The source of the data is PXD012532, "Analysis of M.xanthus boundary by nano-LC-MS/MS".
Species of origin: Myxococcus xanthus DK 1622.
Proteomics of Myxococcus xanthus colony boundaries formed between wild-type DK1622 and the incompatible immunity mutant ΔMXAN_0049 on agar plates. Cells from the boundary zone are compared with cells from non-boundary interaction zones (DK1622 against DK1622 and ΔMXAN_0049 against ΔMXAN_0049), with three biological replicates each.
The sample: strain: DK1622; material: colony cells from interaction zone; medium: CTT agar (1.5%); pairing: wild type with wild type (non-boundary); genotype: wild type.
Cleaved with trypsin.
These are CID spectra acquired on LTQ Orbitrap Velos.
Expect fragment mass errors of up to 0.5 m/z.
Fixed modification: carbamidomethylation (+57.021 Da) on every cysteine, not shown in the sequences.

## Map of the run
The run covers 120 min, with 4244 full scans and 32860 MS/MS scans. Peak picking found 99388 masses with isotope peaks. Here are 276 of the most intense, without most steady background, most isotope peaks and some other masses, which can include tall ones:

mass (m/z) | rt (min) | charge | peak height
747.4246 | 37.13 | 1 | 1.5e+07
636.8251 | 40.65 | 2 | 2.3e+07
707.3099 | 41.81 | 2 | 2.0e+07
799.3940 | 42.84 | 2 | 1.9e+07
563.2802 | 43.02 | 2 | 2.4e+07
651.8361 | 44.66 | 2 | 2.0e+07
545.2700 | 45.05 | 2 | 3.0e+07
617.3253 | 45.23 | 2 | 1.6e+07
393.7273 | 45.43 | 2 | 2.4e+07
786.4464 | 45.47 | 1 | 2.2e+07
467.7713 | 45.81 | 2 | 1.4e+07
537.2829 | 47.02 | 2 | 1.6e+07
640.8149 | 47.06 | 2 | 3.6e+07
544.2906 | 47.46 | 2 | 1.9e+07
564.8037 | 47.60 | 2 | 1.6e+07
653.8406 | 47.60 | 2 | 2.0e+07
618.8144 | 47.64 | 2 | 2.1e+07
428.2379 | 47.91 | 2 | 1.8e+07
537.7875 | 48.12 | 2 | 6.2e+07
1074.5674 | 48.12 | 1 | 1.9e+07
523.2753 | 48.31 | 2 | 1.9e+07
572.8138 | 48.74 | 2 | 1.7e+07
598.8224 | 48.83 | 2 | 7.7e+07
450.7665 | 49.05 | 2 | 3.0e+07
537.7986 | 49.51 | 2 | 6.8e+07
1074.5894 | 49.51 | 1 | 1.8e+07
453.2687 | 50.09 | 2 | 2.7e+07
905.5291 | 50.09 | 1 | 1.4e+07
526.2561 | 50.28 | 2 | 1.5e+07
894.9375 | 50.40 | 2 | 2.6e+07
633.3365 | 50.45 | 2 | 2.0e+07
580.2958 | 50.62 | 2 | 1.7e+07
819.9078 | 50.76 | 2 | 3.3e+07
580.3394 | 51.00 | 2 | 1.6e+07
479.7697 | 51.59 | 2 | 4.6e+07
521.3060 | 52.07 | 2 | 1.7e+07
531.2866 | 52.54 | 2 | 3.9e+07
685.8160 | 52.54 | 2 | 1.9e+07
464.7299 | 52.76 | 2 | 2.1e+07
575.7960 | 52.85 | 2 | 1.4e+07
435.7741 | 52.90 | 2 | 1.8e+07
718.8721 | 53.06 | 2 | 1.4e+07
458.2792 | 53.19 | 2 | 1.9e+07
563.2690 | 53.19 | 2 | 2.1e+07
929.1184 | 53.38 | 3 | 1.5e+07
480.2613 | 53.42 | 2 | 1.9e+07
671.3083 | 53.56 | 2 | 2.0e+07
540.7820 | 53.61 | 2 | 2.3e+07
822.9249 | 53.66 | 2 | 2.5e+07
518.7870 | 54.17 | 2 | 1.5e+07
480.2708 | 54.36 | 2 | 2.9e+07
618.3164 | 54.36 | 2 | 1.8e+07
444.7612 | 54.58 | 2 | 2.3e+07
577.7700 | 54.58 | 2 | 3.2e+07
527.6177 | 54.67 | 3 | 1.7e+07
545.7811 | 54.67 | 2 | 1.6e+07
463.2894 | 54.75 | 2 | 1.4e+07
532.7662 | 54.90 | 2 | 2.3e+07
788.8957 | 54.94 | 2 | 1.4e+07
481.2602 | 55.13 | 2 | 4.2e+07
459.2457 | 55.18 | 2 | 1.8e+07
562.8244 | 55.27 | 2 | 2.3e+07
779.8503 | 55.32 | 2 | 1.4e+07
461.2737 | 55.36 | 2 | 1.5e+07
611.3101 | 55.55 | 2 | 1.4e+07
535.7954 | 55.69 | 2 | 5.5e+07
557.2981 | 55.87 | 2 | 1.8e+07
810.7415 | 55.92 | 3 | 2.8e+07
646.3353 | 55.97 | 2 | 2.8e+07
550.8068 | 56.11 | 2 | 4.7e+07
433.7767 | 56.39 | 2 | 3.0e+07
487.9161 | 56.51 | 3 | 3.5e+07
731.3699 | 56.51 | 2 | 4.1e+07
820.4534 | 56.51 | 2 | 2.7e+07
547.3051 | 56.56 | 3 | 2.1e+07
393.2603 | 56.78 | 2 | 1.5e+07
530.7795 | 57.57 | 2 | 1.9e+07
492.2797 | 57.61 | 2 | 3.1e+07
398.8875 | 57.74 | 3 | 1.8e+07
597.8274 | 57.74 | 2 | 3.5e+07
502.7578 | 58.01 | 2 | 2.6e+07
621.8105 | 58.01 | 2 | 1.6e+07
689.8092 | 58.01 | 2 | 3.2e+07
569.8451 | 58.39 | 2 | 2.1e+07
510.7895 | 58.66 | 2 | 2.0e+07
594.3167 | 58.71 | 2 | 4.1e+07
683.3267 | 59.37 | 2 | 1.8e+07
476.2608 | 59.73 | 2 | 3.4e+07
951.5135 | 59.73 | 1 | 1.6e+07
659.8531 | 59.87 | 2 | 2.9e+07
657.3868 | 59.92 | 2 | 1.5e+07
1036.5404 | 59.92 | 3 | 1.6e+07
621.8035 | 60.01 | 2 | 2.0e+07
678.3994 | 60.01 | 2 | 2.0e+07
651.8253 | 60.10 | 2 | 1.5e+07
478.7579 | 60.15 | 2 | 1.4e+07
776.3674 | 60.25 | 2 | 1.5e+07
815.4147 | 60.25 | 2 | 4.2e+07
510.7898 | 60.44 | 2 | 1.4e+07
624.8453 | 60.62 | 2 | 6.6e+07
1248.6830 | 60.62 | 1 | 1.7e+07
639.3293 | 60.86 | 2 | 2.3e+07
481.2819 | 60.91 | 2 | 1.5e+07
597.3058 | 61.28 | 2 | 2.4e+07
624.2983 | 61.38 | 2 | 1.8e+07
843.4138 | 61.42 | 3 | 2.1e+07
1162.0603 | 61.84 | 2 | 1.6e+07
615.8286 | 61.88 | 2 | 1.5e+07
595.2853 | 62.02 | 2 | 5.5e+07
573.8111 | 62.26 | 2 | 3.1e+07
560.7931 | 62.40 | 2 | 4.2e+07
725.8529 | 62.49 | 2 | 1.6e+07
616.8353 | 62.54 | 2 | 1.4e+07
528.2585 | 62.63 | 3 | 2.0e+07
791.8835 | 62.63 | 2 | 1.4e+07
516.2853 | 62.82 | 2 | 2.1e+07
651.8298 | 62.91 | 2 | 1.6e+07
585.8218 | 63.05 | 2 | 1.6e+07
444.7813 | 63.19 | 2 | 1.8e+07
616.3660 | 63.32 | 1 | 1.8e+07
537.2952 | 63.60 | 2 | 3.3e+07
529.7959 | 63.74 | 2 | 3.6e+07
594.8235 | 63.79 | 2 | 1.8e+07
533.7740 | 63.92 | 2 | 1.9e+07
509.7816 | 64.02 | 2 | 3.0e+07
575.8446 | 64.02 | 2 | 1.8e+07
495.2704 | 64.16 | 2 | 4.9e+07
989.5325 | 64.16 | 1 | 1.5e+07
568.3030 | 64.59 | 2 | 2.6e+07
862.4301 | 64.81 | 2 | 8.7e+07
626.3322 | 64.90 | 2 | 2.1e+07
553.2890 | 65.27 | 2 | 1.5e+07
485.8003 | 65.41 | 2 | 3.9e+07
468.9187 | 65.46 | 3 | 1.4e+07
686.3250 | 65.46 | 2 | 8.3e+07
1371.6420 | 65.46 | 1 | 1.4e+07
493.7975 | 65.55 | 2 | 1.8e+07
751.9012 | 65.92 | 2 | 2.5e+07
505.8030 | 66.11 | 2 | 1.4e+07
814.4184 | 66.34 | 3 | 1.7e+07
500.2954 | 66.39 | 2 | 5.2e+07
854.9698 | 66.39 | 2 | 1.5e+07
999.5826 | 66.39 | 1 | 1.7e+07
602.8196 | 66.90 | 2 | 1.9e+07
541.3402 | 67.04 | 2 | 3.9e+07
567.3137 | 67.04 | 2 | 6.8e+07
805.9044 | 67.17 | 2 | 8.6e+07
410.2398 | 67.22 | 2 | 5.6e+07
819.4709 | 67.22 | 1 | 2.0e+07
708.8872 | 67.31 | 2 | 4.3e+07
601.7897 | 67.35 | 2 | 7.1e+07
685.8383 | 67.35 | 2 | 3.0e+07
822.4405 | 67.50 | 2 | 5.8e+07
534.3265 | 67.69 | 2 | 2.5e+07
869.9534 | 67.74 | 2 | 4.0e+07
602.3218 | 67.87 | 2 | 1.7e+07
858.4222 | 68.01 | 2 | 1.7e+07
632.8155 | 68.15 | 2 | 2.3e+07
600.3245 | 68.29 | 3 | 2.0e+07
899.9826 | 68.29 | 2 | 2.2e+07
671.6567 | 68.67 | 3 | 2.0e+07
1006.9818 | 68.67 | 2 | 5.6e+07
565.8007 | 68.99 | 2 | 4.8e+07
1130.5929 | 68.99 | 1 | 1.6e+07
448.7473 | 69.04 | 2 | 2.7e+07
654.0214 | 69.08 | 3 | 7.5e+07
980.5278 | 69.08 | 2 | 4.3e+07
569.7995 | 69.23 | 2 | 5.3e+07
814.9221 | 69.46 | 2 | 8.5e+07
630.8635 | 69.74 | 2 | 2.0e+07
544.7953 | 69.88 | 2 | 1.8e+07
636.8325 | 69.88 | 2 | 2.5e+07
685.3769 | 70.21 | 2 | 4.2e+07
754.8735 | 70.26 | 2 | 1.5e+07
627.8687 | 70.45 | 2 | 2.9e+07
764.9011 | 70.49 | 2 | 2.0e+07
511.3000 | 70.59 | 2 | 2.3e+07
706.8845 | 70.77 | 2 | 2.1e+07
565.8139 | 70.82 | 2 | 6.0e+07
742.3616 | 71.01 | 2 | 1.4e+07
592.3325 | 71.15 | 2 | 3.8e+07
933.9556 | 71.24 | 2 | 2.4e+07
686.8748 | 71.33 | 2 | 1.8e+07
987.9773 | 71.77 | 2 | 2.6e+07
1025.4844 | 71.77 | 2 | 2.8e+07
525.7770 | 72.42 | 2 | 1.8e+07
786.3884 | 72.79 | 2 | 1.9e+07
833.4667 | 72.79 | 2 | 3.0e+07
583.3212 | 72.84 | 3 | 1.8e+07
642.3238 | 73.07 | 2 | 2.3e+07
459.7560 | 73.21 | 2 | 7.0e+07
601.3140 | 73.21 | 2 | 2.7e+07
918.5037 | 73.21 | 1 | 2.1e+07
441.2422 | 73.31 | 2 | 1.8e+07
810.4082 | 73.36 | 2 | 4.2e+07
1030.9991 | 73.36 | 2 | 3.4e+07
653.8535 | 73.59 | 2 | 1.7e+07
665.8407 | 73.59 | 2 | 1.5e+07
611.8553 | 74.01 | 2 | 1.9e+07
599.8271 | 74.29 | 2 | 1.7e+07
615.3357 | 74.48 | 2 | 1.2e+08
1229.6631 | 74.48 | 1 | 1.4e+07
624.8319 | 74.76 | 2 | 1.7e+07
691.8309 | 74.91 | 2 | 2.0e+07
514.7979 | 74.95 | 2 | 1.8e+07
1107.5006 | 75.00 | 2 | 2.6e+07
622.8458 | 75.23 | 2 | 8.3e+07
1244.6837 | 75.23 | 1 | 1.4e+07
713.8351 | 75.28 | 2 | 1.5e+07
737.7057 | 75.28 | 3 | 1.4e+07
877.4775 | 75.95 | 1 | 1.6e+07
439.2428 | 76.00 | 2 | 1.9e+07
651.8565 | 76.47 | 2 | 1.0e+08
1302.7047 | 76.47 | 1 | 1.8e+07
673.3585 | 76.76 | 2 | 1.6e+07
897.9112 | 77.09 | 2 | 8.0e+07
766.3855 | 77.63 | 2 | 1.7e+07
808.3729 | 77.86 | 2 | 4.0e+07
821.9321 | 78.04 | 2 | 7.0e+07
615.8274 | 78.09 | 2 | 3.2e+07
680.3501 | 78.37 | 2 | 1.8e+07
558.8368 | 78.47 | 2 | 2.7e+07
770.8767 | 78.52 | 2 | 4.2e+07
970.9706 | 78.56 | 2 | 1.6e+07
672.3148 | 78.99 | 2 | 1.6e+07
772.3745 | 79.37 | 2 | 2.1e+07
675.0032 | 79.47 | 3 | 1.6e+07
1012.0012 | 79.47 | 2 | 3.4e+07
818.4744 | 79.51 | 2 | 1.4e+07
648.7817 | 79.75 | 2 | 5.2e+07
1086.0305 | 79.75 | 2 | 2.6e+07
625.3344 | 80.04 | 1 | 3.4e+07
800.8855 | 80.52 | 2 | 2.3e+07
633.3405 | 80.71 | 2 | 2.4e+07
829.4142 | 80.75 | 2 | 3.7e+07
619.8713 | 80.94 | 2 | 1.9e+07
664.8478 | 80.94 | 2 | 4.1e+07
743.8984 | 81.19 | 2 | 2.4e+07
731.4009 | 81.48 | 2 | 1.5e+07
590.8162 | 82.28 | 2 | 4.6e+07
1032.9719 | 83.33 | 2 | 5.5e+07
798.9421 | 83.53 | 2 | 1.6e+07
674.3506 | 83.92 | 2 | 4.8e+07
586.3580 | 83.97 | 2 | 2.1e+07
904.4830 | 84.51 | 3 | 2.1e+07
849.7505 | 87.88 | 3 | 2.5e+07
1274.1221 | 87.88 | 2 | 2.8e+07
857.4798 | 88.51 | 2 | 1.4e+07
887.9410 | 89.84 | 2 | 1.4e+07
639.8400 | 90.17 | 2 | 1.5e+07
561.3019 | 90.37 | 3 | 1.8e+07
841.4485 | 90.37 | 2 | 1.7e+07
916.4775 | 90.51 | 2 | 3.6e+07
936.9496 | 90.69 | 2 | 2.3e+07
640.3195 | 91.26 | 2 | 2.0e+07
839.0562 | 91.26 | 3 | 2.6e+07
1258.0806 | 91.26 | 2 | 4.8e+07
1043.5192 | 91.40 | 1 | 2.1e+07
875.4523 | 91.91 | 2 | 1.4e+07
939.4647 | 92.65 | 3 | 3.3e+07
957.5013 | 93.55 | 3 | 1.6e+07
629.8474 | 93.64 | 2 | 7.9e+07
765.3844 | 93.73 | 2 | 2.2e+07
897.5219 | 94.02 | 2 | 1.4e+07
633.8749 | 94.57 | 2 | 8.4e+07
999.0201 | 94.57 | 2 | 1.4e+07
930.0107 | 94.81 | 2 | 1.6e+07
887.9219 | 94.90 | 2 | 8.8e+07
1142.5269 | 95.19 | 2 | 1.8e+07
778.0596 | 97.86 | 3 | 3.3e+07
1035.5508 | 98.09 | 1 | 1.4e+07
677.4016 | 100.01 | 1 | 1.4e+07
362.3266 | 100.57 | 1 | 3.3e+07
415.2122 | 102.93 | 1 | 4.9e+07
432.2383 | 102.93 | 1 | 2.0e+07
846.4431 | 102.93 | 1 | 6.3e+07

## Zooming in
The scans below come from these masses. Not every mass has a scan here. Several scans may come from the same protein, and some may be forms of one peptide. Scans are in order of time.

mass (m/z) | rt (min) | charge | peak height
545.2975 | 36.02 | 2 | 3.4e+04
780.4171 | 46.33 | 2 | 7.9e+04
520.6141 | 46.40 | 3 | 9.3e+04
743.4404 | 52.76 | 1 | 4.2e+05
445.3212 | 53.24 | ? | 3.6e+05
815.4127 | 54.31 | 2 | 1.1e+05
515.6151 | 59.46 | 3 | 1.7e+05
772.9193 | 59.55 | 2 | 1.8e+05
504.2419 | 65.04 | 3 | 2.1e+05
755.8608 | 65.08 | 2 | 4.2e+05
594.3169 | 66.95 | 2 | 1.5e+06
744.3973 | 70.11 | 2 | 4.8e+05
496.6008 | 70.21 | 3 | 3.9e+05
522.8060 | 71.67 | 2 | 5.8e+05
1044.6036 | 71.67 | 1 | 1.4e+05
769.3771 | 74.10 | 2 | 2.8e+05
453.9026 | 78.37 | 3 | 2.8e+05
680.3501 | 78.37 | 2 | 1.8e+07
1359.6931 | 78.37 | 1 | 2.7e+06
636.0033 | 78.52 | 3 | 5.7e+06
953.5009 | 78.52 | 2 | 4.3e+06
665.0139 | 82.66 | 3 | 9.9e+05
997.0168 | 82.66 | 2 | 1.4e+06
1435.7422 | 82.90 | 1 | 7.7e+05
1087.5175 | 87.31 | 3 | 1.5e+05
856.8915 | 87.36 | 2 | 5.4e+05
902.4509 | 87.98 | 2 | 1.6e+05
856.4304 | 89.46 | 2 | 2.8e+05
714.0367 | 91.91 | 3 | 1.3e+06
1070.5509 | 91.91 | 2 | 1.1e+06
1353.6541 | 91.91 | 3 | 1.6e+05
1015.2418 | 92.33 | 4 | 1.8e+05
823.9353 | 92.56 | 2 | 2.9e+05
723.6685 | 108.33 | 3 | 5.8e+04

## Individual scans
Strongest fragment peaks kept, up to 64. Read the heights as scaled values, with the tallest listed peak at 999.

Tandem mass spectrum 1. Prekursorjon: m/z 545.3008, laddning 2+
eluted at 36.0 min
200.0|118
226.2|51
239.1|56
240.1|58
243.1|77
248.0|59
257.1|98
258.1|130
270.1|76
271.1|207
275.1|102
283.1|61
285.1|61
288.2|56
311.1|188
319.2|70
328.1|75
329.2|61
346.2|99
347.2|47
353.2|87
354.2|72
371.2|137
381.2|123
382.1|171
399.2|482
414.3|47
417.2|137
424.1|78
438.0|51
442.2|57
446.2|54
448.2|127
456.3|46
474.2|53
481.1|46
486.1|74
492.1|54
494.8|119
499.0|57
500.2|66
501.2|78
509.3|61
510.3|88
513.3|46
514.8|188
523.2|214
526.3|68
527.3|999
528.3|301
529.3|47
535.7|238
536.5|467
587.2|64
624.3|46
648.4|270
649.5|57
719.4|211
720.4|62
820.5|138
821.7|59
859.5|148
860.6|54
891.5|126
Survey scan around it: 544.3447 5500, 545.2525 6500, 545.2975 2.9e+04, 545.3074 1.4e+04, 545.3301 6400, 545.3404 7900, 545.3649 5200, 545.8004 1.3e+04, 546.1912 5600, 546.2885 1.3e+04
Candidate: TPATATVTATR
Confidence: 0.95
From: Cyclic nucleotide-binding domain protein (MXAN_3837, Q1D5Q4)
Peaks accounted for: 258.1 y2-H2O, 270.1 b3, 347.2 y3, 353.2 b4-H2O, 371.2 b4, 442.2 b5, 448.2 y4, 494.8 y10++, 536.5 precursor-H2O++, 624.3 b7-H2O, 648.4 y6, 649.5 y6 isotope, 719.4 y7, 720.4 y7 isotope, 820.5 y8, 891.5 y9

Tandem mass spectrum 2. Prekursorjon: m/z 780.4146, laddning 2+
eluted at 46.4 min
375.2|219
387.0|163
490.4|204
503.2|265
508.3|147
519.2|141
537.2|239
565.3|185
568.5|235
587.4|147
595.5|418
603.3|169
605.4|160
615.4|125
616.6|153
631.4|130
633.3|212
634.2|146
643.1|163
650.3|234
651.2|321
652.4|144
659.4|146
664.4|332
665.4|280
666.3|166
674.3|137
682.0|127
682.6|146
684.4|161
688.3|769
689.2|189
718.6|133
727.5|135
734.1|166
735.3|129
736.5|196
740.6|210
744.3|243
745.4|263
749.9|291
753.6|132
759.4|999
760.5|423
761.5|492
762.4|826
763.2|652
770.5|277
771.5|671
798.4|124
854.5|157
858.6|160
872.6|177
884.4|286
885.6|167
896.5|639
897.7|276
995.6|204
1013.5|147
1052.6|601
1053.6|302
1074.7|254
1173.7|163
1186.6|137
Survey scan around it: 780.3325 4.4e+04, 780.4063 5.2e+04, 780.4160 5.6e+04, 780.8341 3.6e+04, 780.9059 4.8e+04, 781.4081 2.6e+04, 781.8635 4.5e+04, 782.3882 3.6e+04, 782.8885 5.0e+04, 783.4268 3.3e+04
Candidate: LEQHGVLTNPAGAPR
Confidence: 0.99
From: L-allo-threonine aldolase (MXAN_1432, Q1DCD4)
Peaks accounted for: 490.4 b4-H2O, 508.3 b4, 537.2 a5, 565.3 b5, 568.5 y6, 595.5 y12++, 659.4 y13++, 664.4 b6, 759.4 b7-H2O, 760.5 b7-H2O isotope, 771.5 precursor-H2O++, 896.5 y9, 897.7 y9 isotope, 995.6 y10, 1052.6 y11, 1053.6 y11 isotope

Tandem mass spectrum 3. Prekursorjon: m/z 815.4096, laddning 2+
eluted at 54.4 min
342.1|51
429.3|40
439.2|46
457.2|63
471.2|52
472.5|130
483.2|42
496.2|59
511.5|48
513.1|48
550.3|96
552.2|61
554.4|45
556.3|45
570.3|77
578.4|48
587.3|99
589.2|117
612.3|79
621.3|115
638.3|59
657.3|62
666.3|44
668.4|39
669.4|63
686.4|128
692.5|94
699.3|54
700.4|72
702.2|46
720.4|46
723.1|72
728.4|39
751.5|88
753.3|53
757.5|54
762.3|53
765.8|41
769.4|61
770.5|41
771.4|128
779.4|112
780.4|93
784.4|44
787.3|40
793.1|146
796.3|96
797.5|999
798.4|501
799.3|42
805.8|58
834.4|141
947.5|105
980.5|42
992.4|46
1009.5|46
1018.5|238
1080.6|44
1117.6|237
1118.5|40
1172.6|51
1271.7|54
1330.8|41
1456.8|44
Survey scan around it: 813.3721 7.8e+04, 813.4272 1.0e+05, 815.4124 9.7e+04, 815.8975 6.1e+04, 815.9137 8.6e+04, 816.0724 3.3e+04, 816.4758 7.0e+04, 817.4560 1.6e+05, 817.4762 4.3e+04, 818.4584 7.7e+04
Candidate: NGQNVVALNVASSDGGK
Confidence: 0.99
From: Myxobacterial hemagglutinin (mbhA, P07386)
Peaks accounted for: 496.2 b5-NH3, 513.1 b5, 550.3 y6, 612.3 b6, 621.3 y7, 666.3 b7-NH3, 720.4 y8, 779.4 b8-NH3, 796.3 b8, 834.4 y9, 947.5 y10, 992.4 b10-NH3, 1009.5 b10, 1018.5 y11, 1080.6 b11, 1117.6 y12, 1118.5 y12 isotope, 1330.8 y14

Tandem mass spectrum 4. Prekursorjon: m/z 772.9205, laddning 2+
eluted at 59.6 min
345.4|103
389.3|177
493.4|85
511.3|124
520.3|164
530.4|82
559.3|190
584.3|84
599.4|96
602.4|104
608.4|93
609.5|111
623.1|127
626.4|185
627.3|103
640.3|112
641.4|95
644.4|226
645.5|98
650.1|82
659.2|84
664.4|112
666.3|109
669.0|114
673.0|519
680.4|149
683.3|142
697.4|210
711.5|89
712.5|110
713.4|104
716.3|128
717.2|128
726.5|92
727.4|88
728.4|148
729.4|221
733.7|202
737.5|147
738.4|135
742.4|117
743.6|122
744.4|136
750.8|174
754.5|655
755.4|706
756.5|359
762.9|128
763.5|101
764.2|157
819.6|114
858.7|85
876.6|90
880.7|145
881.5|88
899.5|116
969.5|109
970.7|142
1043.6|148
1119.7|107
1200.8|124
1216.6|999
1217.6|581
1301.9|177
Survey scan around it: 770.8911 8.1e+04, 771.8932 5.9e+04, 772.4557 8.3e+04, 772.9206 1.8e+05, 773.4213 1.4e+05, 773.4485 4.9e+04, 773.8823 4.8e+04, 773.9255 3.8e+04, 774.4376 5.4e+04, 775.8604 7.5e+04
Candidate: LSKPENFEAAITPK
Confidence: 0.99
From: Cys/Met metabolism PLP-dependent enzyme (MXAN_2035, Q1DAQ9)
Peaks accounted for: 345.4 y3, 511.3 y5-H2O, 673.0 y12++, 729.4 y7, 764.2 precursor-H2O++, 876.6 y8, 1119.7 y10, 1200.8 b11, 1216.6 y11, 1217.6 y11 isotope, 1301.9 b12

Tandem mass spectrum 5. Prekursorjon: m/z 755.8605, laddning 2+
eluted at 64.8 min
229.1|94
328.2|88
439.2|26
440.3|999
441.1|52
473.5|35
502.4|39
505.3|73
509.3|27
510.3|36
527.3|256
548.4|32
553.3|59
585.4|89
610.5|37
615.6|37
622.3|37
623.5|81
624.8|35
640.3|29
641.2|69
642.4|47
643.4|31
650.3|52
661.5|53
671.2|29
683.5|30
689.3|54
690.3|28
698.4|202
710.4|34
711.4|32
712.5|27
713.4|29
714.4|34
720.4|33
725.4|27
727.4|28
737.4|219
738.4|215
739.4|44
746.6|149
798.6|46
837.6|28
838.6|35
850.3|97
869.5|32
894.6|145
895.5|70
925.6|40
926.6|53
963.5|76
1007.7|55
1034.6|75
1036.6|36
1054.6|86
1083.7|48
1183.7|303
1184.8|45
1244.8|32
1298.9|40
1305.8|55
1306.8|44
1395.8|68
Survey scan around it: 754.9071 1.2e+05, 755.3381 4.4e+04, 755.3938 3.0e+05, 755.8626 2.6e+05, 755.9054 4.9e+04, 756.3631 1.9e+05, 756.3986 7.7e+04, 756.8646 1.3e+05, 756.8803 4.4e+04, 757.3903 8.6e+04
Candidate: FDTLAIHAGQEPDP
Confidence: 0.99
From: Cys/Met metabolism PLP-dependent enzyme (MXAN_2035, Q1DAQ9)
Peaks accounted for: 328.2 y3, 439.2 y4-H2O, 440.3 y4-NH3, 441.1 y4-NH3 isotope, 548.4 b5, 585.4 y5, 642.4 y6, 661.5 b6, 698.4 b13++, 713.4 y7, 746.6 precursor-H2O++, 798.6 b7, 850.3 y8, 869.5 b8, 926.6 b9, 963.5 y9, 1034.6 y10, 1036.6 b10-H2O, 1054.6 b10, 1183.7 b11, 1184.8 b11 isotope, 1395.8 b13

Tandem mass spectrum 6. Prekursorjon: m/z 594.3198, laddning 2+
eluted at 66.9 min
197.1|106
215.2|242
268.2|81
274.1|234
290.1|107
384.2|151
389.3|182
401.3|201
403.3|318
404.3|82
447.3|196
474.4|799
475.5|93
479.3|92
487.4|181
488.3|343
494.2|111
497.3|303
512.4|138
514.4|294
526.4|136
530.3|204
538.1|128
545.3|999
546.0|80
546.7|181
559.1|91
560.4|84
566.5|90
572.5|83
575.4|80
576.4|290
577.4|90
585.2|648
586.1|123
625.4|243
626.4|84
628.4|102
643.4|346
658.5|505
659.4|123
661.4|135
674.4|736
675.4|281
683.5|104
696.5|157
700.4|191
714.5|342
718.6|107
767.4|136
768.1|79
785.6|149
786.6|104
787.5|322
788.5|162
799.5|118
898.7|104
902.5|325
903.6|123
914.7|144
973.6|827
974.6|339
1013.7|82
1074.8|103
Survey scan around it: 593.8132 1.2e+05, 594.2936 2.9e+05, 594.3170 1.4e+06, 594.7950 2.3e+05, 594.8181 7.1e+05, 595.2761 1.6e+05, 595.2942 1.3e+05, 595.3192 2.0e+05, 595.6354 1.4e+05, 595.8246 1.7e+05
Candidate: LTADELAAEVR
Confidence: 0.99
From: GatB/Yqey domain protein (MXAN_5202, Q1D1W8)
Peaks accounted for: 215.2 b2, 268.2 b3-H2O, 274.1 y2, 401.3 b4, 403.3 y3, 404.3 y3 isotope, 474.4 y4, 475.5 y4 isotope, 487.4 y9++, 512.4 b5-H2O, 530.3 b5, 538.1 y10++, 545.3 y5, 585.2 precursor-H2O++, 625.4 b6-H2O, 626.4 b6-H2O isotope, 643.4 b6, 658.5 y6, 659.4 y6 isotope, 696.5 b7-H2O, 714.5 b7, 767.4 b8-H2O, 785.6 b8, 787.5 y7, 788.5 y7 isotope, 902.5 y8, 903.6 y8 isotope, 973.6 y9, 974.6 y9 isotope, 1013.7 b10

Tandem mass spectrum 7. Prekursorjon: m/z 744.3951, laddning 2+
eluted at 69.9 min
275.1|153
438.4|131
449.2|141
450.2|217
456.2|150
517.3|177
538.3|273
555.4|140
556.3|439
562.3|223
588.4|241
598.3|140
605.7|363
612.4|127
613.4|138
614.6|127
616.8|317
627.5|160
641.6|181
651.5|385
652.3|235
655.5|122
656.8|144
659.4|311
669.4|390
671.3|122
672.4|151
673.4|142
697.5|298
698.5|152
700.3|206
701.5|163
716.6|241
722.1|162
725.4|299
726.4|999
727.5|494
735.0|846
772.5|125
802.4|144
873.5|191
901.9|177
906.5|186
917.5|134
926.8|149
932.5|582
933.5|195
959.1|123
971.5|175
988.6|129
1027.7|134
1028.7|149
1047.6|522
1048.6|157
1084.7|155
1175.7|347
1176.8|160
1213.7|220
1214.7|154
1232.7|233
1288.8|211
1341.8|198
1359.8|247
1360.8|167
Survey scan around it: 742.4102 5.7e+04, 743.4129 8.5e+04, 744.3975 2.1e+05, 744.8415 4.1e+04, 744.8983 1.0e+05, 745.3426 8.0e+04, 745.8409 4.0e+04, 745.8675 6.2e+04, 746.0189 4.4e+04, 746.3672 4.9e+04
Candidate: KALQDCLAALEGAK
Confidence: 0.99
From: Cys/Met metabolism PLP-dependent enzyme (MXAN_2035, Q1DAQ9)
Peaks accounted for: 275.1 y3, 517.3 y5, 538.3 b5-H2O, 556.3 b5, 588.4 y6, 659.4 y7, 716.6 b6, 735.0 precursor-H2O++, 772.5 y8, 932.5 y9, 933.5 y9 isotope, 971.5 b9, 1047.6 y10, 1048.6 y10 isotope, 1084.7 b10, 1175.7 y11, 1176.8 y11 isotope, 1213.7 b11, 1214.7 b11 isotope, 1288.8 y12, 1341.8 b13, 1359.8 y13, 1360.8 y13 isotope

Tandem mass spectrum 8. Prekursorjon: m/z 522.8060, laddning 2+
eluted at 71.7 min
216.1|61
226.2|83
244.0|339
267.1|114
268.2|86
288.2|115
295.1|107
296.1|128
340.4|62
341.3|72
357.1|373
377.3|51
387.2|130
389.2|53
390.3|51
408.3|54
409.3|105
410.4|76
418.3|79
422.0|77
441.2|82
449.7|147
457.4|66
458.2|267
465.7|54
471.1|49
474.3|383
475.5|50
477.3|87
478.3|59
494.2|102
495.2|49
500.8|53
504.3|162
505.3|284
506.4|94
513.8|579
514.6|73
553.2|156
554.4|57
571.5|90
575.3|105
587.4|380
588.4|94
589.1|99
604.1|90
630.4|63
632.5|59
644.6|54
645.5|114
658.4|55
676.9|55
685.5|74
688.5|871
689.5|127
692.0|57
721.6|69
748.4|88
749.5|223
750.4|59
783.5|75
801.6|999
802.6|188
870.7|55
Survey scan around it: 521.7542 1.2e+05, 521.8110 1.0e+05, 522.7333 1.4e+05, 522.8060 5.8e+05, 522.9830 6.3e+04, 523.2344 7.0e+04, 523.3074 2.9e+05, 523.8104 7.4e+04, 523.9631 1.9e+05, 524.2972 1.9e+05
Candidate: NELTLSVLR
Confidence: 0.99
From: GatB/Yqey domain protein (MXAN_5202, Q1D1W8)
Peaks accounted for: 216.1 a2, 244.0 b2, 288.2 y2, 357.1 b3, 387.2 y3, 441.2 b4-NH3, 458.2 b4, 474.3 y4, 475.5 y4 isotope, 513.8 precursor-H2O++, 553.2 b5-H2O, 587.4 y5, 588.4 y5 isotope, 630.4 a6, 658.4 b6, 688.5 y6, 689.5 y6 isotope, 783.5 y7-H2O, 801.6 y7, 802.6 y7 isotope

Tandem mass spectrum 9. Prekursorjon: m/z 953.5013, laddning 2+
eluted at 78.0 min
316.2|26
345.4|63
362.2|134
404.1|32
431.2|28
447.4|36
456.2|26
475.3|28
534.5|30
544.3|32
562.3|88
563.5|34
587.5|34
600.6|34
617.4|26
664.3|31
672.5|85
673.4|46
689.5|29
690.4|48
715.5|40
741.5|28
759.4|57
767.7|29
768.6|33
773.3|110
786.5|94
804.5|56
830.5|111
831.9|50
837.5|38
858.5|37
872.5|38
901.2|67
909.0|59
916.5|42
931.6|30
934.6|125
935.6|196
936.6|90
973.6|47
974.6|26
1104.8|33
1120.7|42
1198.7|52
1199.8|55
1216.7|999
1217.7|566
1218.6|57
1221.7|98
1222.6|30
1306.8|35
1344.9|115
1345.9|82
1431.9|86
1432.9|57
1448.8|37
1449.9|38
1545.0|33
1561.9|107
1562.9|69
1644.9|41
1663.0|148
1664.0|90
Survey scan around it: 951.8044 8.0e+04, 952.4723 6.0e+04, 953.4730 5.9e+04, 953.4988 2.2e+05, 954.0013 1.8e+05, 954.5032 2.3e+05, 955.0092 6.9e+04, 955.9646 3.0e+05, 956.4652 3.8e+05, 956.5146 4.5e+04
Against scan 4, the neutral mass is about 361.16 Da heavier. Recurring here: scan 4's y3 and y11. Shifted by that mass: that scan's b11 to 1561.9 (b14 here), b12 to 1663.0 (b15 here).
Candidate: FVDLSKPENFEAAITPK
Confidence: 0.99
From: Cys/Met metabolism PLP-dependent enzyme (MXAN_2035, Q1DAQ9)
Peaks accounted for: 345.4 y3, 362.2 b3, 447.4 a4, 475.3 b4, 534.5 a5, 544.3 b5-H2O, 562.3 b5, 672.5 b6-H2O, 673.4 b6-H2O isotope, 690.4 b6, 773.3 y14++, 830.5 y15++, 916.5 b8, 973.6 y9-NH3, 974.6 y9-NH3 isotope, 1198.7 y11-H2O, 1199.8 y11-NH3, 1216.7 y11, 1217.7 y11 isotope, 1306.8 b11, 1344.9 y12, 1345.9 y12 isotope, 1431.9 y13, 1432.9 y13 isotope, 1448.8 b13, 1449.9 b13 isotope, 1545.0 y14, 1561.9 b14, 1562.9 b14 isotope, 1644.9 b15-H2O, 1663.0 b15, 1664.0 b15 isotope

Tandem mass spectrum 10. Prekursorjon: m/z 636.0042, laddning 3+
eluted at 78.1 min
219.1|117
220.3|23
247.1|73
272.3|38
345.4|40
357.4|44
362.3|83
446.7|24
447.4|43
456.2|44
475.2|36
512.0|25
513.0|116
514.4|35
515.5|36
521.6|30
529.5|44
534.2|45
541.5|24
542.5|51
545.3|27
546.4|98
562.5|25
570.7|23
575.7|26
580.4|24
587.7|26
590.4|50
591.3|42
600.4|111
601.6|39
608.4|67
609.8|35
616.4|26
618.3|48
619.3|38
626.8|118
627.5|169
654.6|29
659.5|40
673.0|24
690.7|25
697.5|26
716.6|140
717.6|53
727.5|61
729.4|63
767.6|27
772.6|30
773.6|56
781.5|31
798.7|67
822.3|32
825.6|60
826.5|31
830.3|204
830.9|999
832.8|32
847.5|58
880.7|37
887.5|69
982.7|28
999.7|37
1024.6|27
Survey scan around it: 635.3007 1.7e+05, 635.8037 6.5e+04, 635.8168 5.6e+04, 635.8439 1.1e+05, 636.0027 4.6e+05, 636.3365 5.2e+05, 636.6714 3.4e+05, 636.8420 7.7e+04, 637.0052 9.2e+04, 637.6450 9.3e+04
The same neutral mass as scan 9, at another charge and at about the same time. Shared peaks include scan 9's b3, b4, y3 and y15++.
Candidate: FVDLSKPENFEAAITPK
Confidence: 0.99
From: Cys/Met metabolism PLP-dependent enzyme (MXAN_2035, Q1DAQ9)
Peaks accounted for: 219.1 a2, 247.1 b2, 345.4 y3, 362.3 b3, 475.2 b4, 600.4 y6, 673.0 y12++, 716.6 y13++, 729.4 y7, 830.3 y15++

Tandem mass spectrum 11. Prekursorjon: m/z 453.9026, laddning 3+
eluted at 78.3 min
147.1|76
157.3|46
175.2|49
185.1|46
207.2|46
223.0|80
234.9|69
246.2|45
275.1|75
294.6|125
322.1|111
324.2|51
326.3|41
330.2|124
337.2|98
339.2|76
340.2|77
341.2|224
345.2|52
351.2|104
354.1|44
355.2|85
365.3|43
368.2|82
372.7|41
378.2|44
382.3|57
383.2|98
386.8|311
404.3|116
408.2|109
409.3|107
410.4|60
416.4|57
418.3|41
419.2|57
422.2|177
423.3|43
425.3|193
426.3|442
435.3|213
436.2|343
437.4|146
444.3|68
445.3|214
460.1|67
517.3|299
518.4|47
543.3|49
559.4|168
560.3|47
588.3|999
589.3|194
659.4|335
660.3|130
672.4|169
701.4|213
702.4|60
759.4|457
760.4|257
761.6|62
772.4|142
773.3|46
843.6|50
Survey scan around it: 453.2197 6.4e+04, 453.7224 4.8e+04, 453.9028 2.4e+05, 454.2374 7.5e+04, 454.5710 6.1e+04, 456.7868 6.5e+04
Compared with scan 7, the neutral mass is about 128.09 Da lighter. Recurring here: scan 7's y5 and y7. Shifted by that mass: that scan's b9 to 843.6 (b8 here), y3 to 147.1 (y1 here).
Candidate: ALQDCLAALEGAK
Confidence: 0.99
From: Cys/Met metabolism PLP-dependent enzyme (MXAN_2035, Q1DAQ9)
Peaks accounted for: 147.1 y1, 185.1 b2, 294.6 y6++ or b5++, 330.2 y7++, 351.2 b6++, 386.8 y8++ or b7++, 404.3 y4, 422.2 b8++, 517.3 y5, 518.4 y5 isotope, 543.3 b10++, 588.3 y6 or y11++, 659.4 y7, 660.3 y7 isotope, 701.4 b6, 702.4 b6 isotope, 772.4 b7 or y8, 843.6 b8

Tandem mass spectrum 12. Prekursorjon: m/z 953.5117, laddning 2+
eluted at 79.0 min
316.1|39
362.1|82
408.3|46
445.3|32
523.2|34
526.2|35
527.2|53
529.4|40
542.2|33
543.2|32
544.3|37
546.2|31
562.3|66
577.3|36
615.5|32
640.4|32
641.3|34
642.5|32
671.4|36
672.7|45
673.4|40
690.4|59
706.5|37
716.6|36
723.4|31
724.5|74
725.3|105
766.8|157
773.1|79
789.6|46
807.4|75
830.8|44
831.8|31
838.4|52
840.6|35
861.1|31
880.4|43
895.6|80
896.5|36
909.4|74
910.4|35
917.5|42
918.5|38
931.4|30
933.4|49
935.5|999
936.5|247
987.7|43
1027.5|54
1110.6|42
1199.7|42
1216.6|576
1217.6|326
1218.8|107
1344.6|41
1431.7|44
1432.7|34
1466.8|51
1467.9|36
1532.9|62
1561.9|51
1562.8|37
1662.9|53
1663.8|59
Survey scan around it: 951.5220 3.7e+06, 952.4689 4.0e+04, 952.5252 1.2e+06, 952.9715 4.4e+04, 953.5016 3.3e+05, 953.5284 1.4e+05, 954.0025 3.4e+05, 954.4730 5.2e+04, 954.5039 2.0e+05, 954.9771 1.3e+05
The same precursor as scan 9. Recurring here: that scan's b3, b5, b6, b14, b15, y11 and y12.
Candidate: FVDLSKPENFEAAITPK
Confidence: 0.90
From: Cys/Met metabolism PLP-dependent enzyme (MXAN_2035, Q1DAQ9)
Peaks accounted for: 362.1 b3, 529.4 y5, 544.3 b5-H2O, 562.3 b5, 673.4 b6-NH3, 690.4 b6, 725.3 b13++, 1199.7 y11-NH3, 1216.6 y11, 1217.6 y11 isotope, 1344.6 y12, 1561.9 b14, 1562.8 b14 isotope, 1662.9 b15, 1663.8 b15 isotope

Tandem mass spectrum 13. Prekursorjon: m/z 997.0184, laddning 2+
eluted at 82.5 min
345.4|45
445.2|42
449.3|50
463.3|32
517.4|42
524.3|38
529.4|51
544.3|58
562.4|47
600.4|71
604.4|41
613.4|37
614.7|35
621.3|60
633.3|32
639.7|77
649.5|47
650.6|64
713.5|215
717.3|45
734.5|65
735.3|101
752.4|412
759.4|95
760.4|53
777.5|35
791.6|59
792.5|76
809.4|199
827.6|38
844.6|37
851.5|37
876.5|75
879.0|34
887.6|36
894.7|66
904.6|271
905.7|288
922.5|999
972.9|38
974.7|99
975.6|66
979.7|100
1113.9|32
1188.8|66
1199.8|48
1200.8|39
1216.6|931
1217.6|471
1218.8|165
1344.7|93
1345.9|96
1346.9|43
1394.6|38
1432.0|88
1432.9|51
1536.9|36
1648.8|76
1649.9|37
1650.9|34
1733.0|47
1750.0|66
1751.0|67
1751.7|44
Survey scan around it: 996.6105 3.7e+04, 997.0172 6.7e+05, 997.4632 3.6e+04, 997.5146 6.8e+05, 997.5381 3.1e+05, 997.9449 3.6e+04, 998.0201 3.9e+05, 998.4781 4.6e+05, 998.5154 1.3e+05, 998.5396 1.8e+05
Against scan 12, this peptide measures about 87.01 Da heavier. The peaks in common include scan 12's y5, y11 and y12. Moved by the same mass: that scan's b3 to 449.3 (b4 here), b5 to 649.5 (b6 here), b6 to 777.5 (b7 here), b14 to 1648.8 (b15 here), b15 to 1750.0 (b16 here).
Candidate: SFVDLSKPENFEAAITPK
Confidence: 0.99
From: Cys/Met metabolism PLP-dependent enzyme (MXAN_2035, Q1DAQ9)
Peaks accounted for: 345.4 y3, 449.3 b4, 529.4 y5, 544.3 b5-H2O, 562.4 b5, 600.4 y6, 621.3 a6, 649.5 b6, 759.4 b7-H2O, 777.5 b7, 876.5 y8, 1216.6 y11, 1217.6 y11 isotope, 1344.7 y12, 1345.9 y12 isotope, 1432.0 y13, 1432.9 y13 isotope, 1648.8 b15, 1649.9 b15 isotope, 1733.0 b16-NH3, 1750.0 b16, 1751.0 b16 isotope

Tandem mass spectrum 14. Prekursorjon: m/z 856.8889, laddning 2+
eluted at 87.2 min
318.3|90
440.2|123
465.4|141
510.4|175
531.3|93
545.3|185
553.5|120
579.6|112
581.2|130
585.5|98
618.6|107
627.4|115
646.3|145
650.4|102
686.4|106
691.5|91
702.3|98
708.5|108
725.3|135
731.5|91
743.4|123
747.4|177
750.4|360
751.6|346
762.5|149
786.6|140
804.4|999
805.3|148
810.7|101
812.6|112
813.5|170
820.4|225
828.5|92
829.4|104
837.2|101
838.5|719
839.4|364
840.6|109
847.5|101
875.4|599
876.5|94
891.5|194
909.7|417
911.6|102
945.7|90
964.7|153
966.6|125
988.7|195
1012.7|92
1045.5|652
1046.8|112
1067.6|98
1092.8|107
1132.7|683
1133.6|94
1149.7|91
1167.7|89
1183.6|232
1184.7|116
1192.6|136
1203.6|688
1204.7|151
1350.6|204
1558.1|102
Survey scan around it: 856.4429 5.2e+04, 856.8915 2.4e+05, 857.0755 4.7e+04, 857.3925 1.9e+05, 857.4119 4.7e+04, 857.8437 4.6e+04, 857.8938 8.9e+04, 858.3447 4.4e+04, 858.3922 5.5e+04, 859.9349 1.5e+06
Candidate: YGAAFASGLAGTDMLMH
Confidence: 0.99
From: Cys/Met metabolism PLP-dependent enzyme (MXAN_2035, Q1DAQ9)
Peaks accounted for: 510.4 b5, 531.3 y4, 553.5 a6, 581.2 b6, 646.3 y5, 650.4 b7-H2O, 725.3 b8, 747.4 y6, 804.4 y7, 805.3 y7 isotope, 820.4 b9-H2O, 838.5 b9, 839.4 b9 isotope, 875.4 y8, 876.5 y8 isotope, 891.5 b10-H2O, 909.7 b10, 966.6 b11, 988.7 y9, 1045.5 y10, 1067.6 b12, 1132.7 y11, 1133.6 y11 isotope, 1203.6 y12, 1204.7 y12 isotope, 1350.6 y13

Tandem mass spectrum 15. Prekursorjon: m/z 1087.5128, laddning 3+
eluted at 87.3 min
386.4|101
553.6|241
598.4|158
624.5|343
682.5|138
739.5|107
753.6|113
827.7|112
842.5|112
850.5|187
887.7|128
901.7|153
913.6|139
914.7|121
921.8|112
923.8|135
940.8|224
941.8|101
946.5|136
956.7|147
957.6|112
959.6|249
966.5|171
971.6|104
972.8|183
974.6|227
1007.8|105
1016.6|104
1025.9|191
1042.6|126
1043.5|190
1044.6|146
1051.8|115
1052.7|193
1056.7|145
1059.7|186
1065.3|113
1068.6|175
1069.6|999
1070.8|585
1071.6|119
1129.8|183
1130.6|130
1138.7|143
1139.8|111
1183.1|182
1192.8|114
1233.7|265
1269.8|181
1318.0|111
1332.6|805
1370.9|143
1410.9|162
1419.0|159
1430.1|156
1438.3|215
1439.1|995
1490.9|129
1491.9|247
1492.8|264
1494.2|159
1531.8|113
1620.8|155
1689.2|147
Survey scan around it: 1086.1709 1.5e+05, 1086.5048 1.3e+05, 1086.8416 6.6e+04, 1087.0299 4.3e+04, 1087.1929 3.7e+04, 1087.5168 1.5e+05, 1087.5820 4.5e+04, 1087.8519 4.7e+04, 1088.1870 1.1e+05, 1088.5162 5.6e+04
Candidate: AGQEPDPTTGAIMTPVYLTSTYVQDGPGEHK
Confidence: 0.90
From: Cys/Met metabolism PLP-dependent enzyme (MXAN_2035, Q1DAQ9)
Peaks accounted for: 386.4 b4, 598.4 b6, 624.5 y6, 739.5 y7, 850.5 y8-NH3 or y24-H2O+++, 946.5 y17++, 959.6 y27+++, 966.5 y9, 972.8 b19++, 1129.8 y10, 1130.6 y10 isotope, 1138.7 b12, 1139.8 b12 isotope, 1183.1 y22++, 1269.8 b13, 1318.0 y12, 1332.6 y25++, 1370.9 b14, 1419.0 y13, 1438.3 y27++, 1531.8 y14

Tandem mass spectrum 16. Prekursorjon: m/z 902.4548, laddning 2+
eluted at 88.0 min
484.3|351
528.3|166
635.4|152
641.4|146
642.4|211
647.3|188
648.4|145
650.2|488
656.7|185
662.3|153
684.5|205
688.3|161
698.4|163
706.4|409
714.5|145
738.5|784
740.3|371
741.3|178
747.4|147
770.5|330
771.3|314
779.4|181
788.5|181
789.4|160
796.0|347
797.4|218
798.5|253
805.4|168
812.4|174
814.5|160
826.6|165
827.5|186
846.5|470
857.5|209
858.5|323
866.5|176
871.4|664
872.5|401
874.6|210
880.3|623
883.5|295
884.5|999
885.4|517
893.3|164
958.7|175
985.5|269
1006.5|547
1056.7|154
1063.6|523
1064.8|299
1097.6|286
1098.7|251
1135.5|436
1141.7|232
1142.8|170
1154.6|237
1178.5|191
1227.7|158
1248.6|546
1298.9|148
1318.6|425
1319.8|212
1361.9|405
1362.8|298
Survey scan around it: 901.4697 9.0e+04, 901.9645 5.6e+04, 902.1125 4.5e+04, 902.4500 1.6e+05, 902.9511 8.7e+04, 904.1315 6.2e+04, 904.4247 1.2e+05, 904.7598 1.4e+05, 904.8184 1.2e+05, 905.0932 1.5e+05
Candidate: EIAEILECPVGTVMSR
Confidence: 0.90
From: RNA polymerase sigma factor (rpoE1, Q1D4V1)
Peaks accounted for: 528.3 a5, 641.4 a6, 650.2 y6, 770.5 a7, 798.5 b7, 846.5 y8, 1006.5 y9, 1135.5 y10, 1154.6 b10, 1248.6 y11

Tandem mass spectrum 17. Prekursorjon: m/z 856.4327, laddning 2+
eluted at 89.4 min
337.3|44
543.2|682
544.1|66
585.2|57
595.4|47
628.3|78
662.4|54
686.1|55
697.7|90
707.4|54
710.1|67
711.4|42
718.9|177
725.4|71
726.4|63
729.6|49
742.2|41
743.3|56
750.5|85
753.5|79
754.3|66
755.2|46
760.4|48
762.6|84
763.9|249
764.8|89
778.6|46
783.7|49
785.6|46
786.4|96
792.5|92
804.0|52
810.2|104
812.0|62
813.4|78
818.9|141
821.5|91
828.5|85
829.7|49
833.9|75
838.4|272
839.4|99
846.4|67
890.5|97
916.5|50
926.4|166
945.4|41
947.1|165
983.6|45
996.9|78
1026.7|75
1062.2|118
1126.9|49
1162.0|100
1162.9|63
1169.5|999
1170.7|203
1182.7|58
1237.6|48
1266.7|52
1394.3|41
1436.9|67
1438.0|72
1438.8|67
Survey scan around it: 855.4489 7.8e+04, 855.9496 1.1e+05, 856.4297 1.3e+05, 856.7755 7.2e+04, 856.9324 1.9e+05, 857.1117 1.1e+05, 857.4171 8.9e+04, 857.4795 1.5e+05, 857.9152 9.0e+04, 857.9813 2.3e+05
Candidate: GNTAFHGQIGWPGISLG
Confidence: 0.99
From: Outer membrane protein beta-barrel domain-containing protein (MXAN_5716, Q1D0G9)
Peaks accounted for: 543.2 y6, 544.1 y6 isotope, 628.3 b6, 718.9 b14++, 786.4 y8, 813.4 b8, 818.9 b16++ or y16-H2O++, 926.4 b9, 983.6 b10, 1169.5 b11, 1170.7 b11 isotope, 1266.7 b12

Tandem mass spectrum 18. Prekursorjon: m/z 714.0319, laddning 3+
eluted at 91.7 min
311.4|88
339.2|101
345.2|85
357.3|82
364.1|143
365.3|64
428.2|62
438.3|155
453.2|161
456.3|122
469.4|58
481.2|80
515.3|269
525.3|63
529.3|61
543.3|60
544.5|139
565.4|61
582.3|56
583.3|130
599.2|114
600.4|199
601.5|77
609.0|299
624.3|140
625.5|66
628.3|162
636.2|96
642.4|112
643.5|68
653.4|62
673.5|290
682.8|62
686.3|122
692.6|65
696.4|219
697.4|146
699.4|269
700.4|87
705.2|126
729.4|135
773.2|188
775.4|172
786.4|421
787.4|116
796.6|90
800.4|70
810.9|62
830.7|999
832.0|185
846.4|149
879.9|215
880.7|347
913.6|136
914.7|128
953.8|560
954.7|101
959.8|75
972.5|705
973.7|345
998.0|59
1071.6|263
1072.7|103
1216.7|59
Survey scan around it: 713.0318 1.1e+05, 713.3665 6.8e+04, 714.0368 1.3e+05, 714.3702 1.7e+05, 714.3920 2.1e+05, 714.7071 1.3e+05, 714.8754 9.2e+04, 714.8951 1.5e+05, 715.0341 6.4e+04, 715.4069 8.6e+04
Compared with scan 13, this peptide measures about 147.05 Da heavier. Shared peaks include that scan's y3, y5, y6 and y11.
Candidate: FSFVDLSKPENFEAAITPK
Confidence: 0.99
From: Cys/Met metabolism PLP-dependent enzyme (MXAN_2035, Q1DAQ9)
Peaks accounted for: 345.2 y3, 364.1 b3-H2O, 453.2 a4, 481.2 b4, 529.3 y5, 582.3 y6-H2O, 583.3 y6-NH3, 600.4 y6, 601.5 y6 isotope, 609.0 y11++, 636.2 y17+++, 729.4 y7, 773.2 y14++, 830.7 y15++, 879.9 y16++, 953.8 y17++, 1216.7 y11

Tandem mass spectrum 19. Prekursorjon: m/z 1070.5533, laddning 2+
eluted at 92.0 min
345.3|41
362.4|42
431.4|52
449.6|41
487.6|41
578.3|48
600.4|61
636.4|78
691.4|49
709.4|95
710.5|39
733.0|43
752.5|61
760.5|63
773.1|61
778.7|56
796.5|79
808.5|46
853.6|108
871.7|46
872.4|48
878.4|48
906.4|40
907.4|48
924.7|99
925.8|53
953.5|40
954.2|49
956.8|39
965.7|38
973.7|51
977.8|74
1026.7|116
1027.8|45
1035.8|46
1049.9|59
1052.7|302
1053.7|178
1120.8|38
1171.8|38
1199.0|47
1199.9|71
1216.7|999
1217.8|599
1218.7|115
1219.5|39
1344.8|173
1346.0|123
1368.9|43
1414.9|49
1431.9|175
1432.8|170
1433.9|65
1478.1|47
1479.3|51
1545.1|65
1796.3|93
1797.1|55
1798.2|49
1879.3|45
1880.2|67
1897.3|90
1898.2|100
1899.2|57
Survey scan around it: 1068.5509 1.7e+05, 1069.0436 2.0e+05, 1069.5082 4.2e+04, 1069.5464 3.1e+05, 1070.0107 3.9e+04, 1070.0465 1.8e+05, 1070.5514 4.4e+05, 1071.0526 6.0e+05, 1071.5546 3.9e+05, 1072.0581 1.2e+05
Same neutral mass as scan 18, at another charge and at about the same time. Shared peaks include scan 18's y3, y6, y11 and y14++.
Candidate: FSFVDLSKPENFEAAITPK
Confidence: 0.90
From: Cys/Met metabolism PLP-dependent enzyme (MXAN_2035, Q1DAQ9)
Peaks accounted for: 345.3 y3, 578.3 b5-H2O, 600.4 y6, 691.4 b6-H2O, 709.4 b6, 710.5 b6 isotope, 773.1 y14++, 778.7 b7-H2O, 796.5 b7, 907.4 b8-NH3, 924.7 b8, 925.8 b8 isotope, 973.7 y9-NH3, 1199.9 y11-NH3, 1216.7 y11, 1217.8 y11 isotope, 1344.8 y12, 1346.0 y12 isotope, 1414.9 y13-NH3, 1431.9 y13, 1432.8 y13 isotope, 1545.1 y14, 1796.3 b16, 1797.1 b16 isotope, 1880.2 b17-NH3, 1897.3 b17, 1898.2 b17 isotope

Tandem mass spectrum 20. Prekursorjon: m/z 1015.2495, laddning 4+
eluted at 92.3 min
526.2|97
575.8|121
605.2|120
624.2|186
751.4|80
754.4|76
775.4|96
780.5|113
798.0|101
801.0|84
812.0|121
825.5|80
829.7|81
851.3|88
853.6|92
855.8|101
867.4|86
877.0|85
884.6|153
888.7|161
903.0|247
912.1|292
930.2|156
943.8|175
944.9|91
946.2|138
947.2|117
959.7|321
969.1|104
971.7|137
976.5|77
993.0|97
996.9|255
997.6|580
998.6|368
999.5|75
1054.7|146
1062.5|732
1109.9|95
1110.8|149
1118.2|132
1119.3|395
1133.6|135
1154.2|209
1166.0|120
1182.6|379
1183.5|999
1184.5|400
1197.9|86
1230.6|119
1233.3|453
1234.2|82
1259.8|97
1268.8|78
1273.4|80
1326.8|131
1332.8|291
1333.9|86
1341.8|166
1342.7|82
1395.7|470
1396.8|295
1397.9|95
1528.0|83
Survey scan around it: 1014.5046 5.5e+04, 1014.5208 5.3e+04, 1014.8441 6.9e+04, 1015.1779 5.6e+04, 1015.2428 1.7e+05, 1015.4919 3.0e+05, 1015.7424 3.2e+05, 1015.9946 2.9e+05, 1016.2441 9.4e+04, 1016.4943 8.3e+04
Compared with scan 15, the neutral mass is about 797.45 Da heavier. The peaks in common include scan 15's y6 and y17++. Moved by the same mass: scan 15's b4 to 1183.5 (b11 here), b6 to 1395.7 (b13 here).
Candidate: FDTLAIHAGQEPDPTTGAIMTPVYLTSTYVQDGPGEHK
Confidence: 0.90
From: Cys/Met metabolism PLP-dependent enzyme (MXAN_2035, Q1DAQ9)
Peaks accounted for: 624.2 y6, 780.5 b7-H2O, 867.4 y8, 912.1 b18++, 946.2 y17++, 1054.7 b10, 1062.5 y19++, 1154.2 y21++, 1182.6 y22++ or b23++, 1183.5 b11, 1184.5 b11 isotope, 1230.6 y11, 1233.3 y23++, 1395.7 b13, 1396.8 b13 isotope

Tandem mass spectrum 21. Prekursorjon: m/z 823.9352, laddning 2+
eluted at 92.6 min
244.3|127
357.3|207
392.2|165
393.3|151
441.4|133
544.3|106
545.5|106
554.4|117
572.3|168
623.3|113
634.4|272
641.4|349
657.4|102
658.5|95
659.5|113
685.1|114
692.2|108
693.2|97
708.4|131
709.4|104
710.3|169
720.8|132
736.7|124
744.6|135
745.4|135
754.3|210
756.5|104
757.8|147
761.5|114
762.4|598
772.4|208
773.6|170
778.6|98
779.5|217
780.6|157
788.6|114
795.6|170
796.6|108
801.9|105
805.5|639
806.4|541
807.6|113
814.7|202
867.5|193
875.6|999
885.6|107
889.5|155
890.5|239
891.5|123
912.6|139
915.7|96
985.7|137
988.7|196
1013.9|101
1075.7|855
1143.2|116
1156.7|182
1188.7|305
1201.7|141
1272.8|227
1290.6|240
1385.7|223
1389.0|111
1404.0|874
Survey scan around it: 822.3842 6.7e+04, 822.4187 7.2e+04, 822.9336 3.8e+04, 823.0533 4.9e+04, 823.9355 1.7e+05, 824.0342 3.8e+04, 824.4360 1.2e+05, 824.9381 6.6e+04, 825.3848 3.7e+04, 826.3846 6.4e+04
Candidate: EEAEISILQNYLPK
Confidence: 0.99
From: GatB/Yqey domain protein (MXAN_5202, Q1D1W8)
Peaks accounted for: 244.3 y2, 357.3 y3, 544.3 a5, 554.4 b5-H2O, 572.3 b5, 634.4 y5, 641.4 b6-H2O, 659.5 b6 or y11++, 754.3 b7-H2O, 762.4 y6, 772.4 b7, 867.5 b8-H2O, 875.6 y7, 885.6 b8, 988.7 y8, 1075.7 y9, 1188.7 y10, 1272.8 b11-H2O, 1290.6 b11, 1385.7 b12-H2O, 1389.0 y12, 1404.0 b12

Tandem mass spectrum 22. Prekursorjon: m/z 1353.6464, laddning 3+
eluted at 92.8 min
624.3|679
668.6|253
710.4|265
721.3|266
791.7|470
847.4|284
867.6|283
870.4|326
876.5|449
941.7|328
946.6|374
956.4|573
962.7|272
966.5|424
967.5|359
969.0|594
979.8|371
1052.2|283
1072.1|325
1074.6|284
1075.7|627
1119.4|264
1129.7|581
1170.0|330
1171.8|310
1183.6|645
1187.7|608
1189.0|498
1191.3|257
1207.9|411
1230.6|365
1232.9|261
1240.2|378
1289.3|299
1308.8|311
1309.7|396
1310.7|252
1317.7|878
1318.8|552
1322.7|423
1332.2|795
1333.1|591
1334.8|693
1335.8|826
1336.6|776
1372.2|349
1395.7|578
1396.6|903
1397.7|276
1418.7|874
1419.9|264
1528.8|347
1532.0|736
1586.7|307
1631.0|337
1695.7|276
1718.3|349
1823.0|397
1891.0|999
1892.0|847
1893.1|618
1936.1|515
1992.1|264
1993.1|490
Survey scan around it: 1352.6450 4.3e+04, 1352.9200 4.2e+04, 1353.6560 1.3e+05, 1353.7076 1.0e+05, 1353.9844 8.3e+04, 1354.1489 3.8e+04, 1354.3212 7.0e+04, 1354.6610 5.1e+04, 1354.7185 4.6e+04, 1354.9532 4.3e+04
Candidate: FDTLAIHAGQEPDPTTGAIMTPVYLTSTYVQDGPGEHK with an M+1 precursor
Confidence: 0.55
Next best: FDTLAIHAGQ[+0.9840]EPDPTTGAIMTPVYLTSTYVQDGPGEHK (confidence 0.10)
From: Cys/Met metabolism PLP-dependent enzyme (MXAN_2035, Q1DAQ9), if the peptide is right
Peaks accounted for (top candidate): 624.3 y6, 867.6 y8 or b17-H2O++, 876.5 b17++, 966.5 y9, 1129.7 y10, 1183.6 b11, 1230.6 y11, 1317.7 y12, 1318.8 y12 isotope, 1332.2 y25++, 1395.7 b13, 1418.7 y13, 1419.9 y13 isotope, 1532.0 y14, 1631.0 y31++, 1718.3 b32++, 1823.0 b18, 1891.0 y17, 1892.0 y17 isotope, 1936.1 b19, 1992.1 y18

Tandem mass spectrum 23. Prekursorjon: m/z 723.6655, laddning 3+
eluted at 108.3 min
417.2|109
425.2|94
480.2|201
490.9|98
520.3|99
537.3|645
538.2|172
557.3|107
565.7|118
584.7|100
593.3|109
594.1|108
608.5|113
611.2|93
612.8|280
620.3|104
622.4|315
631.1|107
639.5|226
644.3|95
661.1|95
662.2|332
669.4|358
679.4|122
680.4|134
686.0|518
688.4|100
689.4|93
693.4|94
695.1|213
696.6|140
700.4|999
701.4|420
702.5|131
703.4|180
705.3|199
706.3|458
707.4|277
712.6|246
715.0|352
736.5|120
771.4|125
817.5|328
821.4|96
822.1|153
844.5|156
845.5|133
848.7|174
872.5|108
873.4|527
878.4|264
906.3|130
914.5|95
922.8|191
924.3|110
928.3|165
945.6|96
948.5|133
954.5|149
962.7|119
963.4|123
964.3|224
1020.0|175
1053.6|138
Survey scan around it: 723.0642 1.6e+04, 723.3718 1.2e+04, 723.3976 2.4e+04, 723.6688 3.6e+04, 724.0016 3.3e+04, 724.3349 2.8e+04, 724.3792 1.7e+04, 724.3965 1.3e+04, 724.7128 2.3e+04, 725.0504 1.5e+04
Candidate: MLDSGDHVVVSDDVYGGTFR
Confidence: 0.99
From: Cys/Met metabolism PLP-dependent enzyme (MXAN_2035, Q1DAQ9)
Peaks accounted for: 480.2 y4, 537.3 y5, 538.2 y5 isotope, 608.5 y11++, 686.0 b13++, 700.4 y6, 701.4 y6 isotope, 914.5 y8, 954.5 b9, 1053.6 b10

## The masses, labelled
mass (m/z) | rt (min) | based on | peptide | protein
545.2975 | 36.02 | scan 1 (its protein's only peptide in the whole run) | TPATATVTATR | Cyclic nucleotide-binding domain protein (Q1D5Q4) (rests on one peptide)
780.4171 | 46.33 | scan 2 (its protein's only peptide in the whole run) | LEQHGVLTNPAGAPR | L-allo-threonine aldolase (Q1DCD4) (rests on one peptide)
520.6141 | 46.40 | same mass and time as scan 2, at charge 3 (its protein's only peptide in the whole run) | LEQHGVLTNPAGAPR | L-allo-threonine aldolase (Q1DCD4) (rests on one peptide)
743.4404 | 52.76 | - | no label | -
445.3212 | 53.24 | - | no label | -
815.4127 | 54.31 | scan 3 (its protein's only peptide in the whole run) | NGQNVVALNVASSDGGK | mbhA (rests on one peptide)
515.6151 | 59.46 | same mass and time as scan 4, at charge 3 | LSKPENFEAAITPK | Cys/Met metabolism PLP-dependent enzyme (Q1DAQ9)
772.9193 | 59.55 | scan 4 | LSKPENFEAAITPK | Cys/Met metabolism PLP-dependent enzyme (Q1DAQ9)
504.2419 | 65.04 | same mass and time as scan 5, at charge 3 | FDTLAIHAGQEPDP | Cys/Met metabolism PLP-dependent enzyme (Q1DAQ9)
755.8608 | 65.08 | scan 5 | FDTLAIHAGQEPDP | Cys/Met metabolism PLP-dependent enzyme (Q1DAQ9)
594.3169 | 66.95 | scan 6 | LTADELAAEVR | GatB/Yqey domain protein (Q1D1W8)
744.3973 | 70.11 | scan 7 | KALQDCLAALEGAK | Cys/Met metabolism PLP-dependent enzyme (Q1DAQ9)
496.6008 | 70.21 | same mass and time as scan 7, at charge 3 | KALQDCLAALEGAK | Cys/Met metabolism PLP-dependent enzyme (Q1DAQ9)
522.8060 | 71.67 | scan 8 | NELTLSVLR | GatB/Yqey domain protein (Q1D1W8)
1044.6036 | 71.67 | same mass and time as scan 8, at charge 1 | NELTLSVLR | GatB/Yqey domain protein (Q1D1W8)
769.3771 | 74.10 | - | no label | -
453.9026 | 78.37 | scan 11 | ALQDCLAALEGAK | Cys/Met metabolism PLP-dependent enzyme (Q1DAQ9)
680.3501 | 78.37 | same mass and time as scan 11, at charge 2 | ALQDCLAALEGAK | Cys/Met metabolism PLP-dependent enzyme (Q1DAQ9)
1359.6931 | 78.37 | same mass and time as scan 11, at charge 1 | ALQDCLAALEGAK | Cys/Met metabolism PLP-dependent enzyme (Q1DAQ9)
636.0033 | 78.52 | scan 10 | FVDLSKPENFEAAITPK | Cys/Met metabolism PLP-dependent enzyme (Q1DAQ9)
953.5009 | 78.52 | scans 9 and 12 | FVDLSKPENFEAAITPK | Cys/Met metabolism PLP-dependent enzyme (Q1DAQ9)
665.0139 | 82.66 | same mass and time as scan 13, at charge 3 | SFVDLSKPENFEAAITPK | Cys/Met metabolism PLP-dependent enzyme (Q1DAQ9)
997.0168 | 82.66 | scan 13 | SFVDLSKPENFEAAITPK | Cys/Met metabolism PLP-dependent enzyme (Q1DAQ9)
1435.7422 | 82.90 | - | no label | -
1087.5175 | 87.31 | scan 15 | AGQEPDPTTGAIMTPVYLTSTYVQDGPGEHK | Cys/Met metabolism PLP-dependent enzyme (Q1DAQ9)
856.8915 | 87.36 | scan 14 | YGAAFASGLAGTDMLMH | Cys/Met metabolism PLP-dependent enzyme (Q1DAQ9)
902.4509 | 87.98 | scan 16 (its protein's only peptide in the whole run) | EIAEILECPVGTVMSR | rpoE1 (rests on one peptide)
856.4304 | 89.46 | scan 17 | GNTAFHGQIGWPGISLG | Outer membrane protein beta-barrel domain-containing protein (Q1D0G9)
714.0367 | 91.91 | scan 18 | FSFVDLSKPENFEAAITPK | Cys/Met metabolism PLP-dependent enzyme (Q1DAQ9)
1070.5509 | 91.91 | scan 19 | FSFVDLSKPENFEAAITPK | Cys/Met metabolism PLP-dependent enzyme (Q1DAQ9)
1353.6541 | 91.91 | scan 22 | FDTLAIHAGQEPDPTTGAIMTPVYLTSTYVQDGPGEHK with an M+1 precursor (uncertain) | Cys/Met metabolism PLP-dependent enzyme (Q1DAQ9), if the peptide is right
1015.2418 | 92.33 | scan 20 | FDTLAIHAGQEPDPTTGAIMTPVYLTSTYVQDGPGEHK | Cys/Met metabolism PLP-dependent enzyme (Q1DAQ9)
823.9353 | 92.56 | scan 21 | EEAEISILQNYLPK | GatB/Yqey domain protein (Q1D1W8)
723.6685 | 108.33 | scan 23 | MLDSGDHVVVSDDVYGGTFR | Cys/Met metabolism PLP-dependent enzyme (Q1DAQ9)

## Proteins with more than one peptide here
- Scans 4, 5, 7, 9, 10, 11, 12, 13, 14, 15, 18, 19, 20 and 23: 11 peptides of Cys/Met metabolism PLP-dependent enzyme (MXAN_2035, Q1DAQ9). These scans cover residues 3-40, 53-103 and 116-134 of its 381 residues. Scan 22 may belong here too.
- Scans 6, 8 and 21: 3 peptides of GatB/Yqey domain protein (MXAN_5202, Q1D1W8). These scans cover residues 43-51, 104-117 and 119-129 of its 175 residues.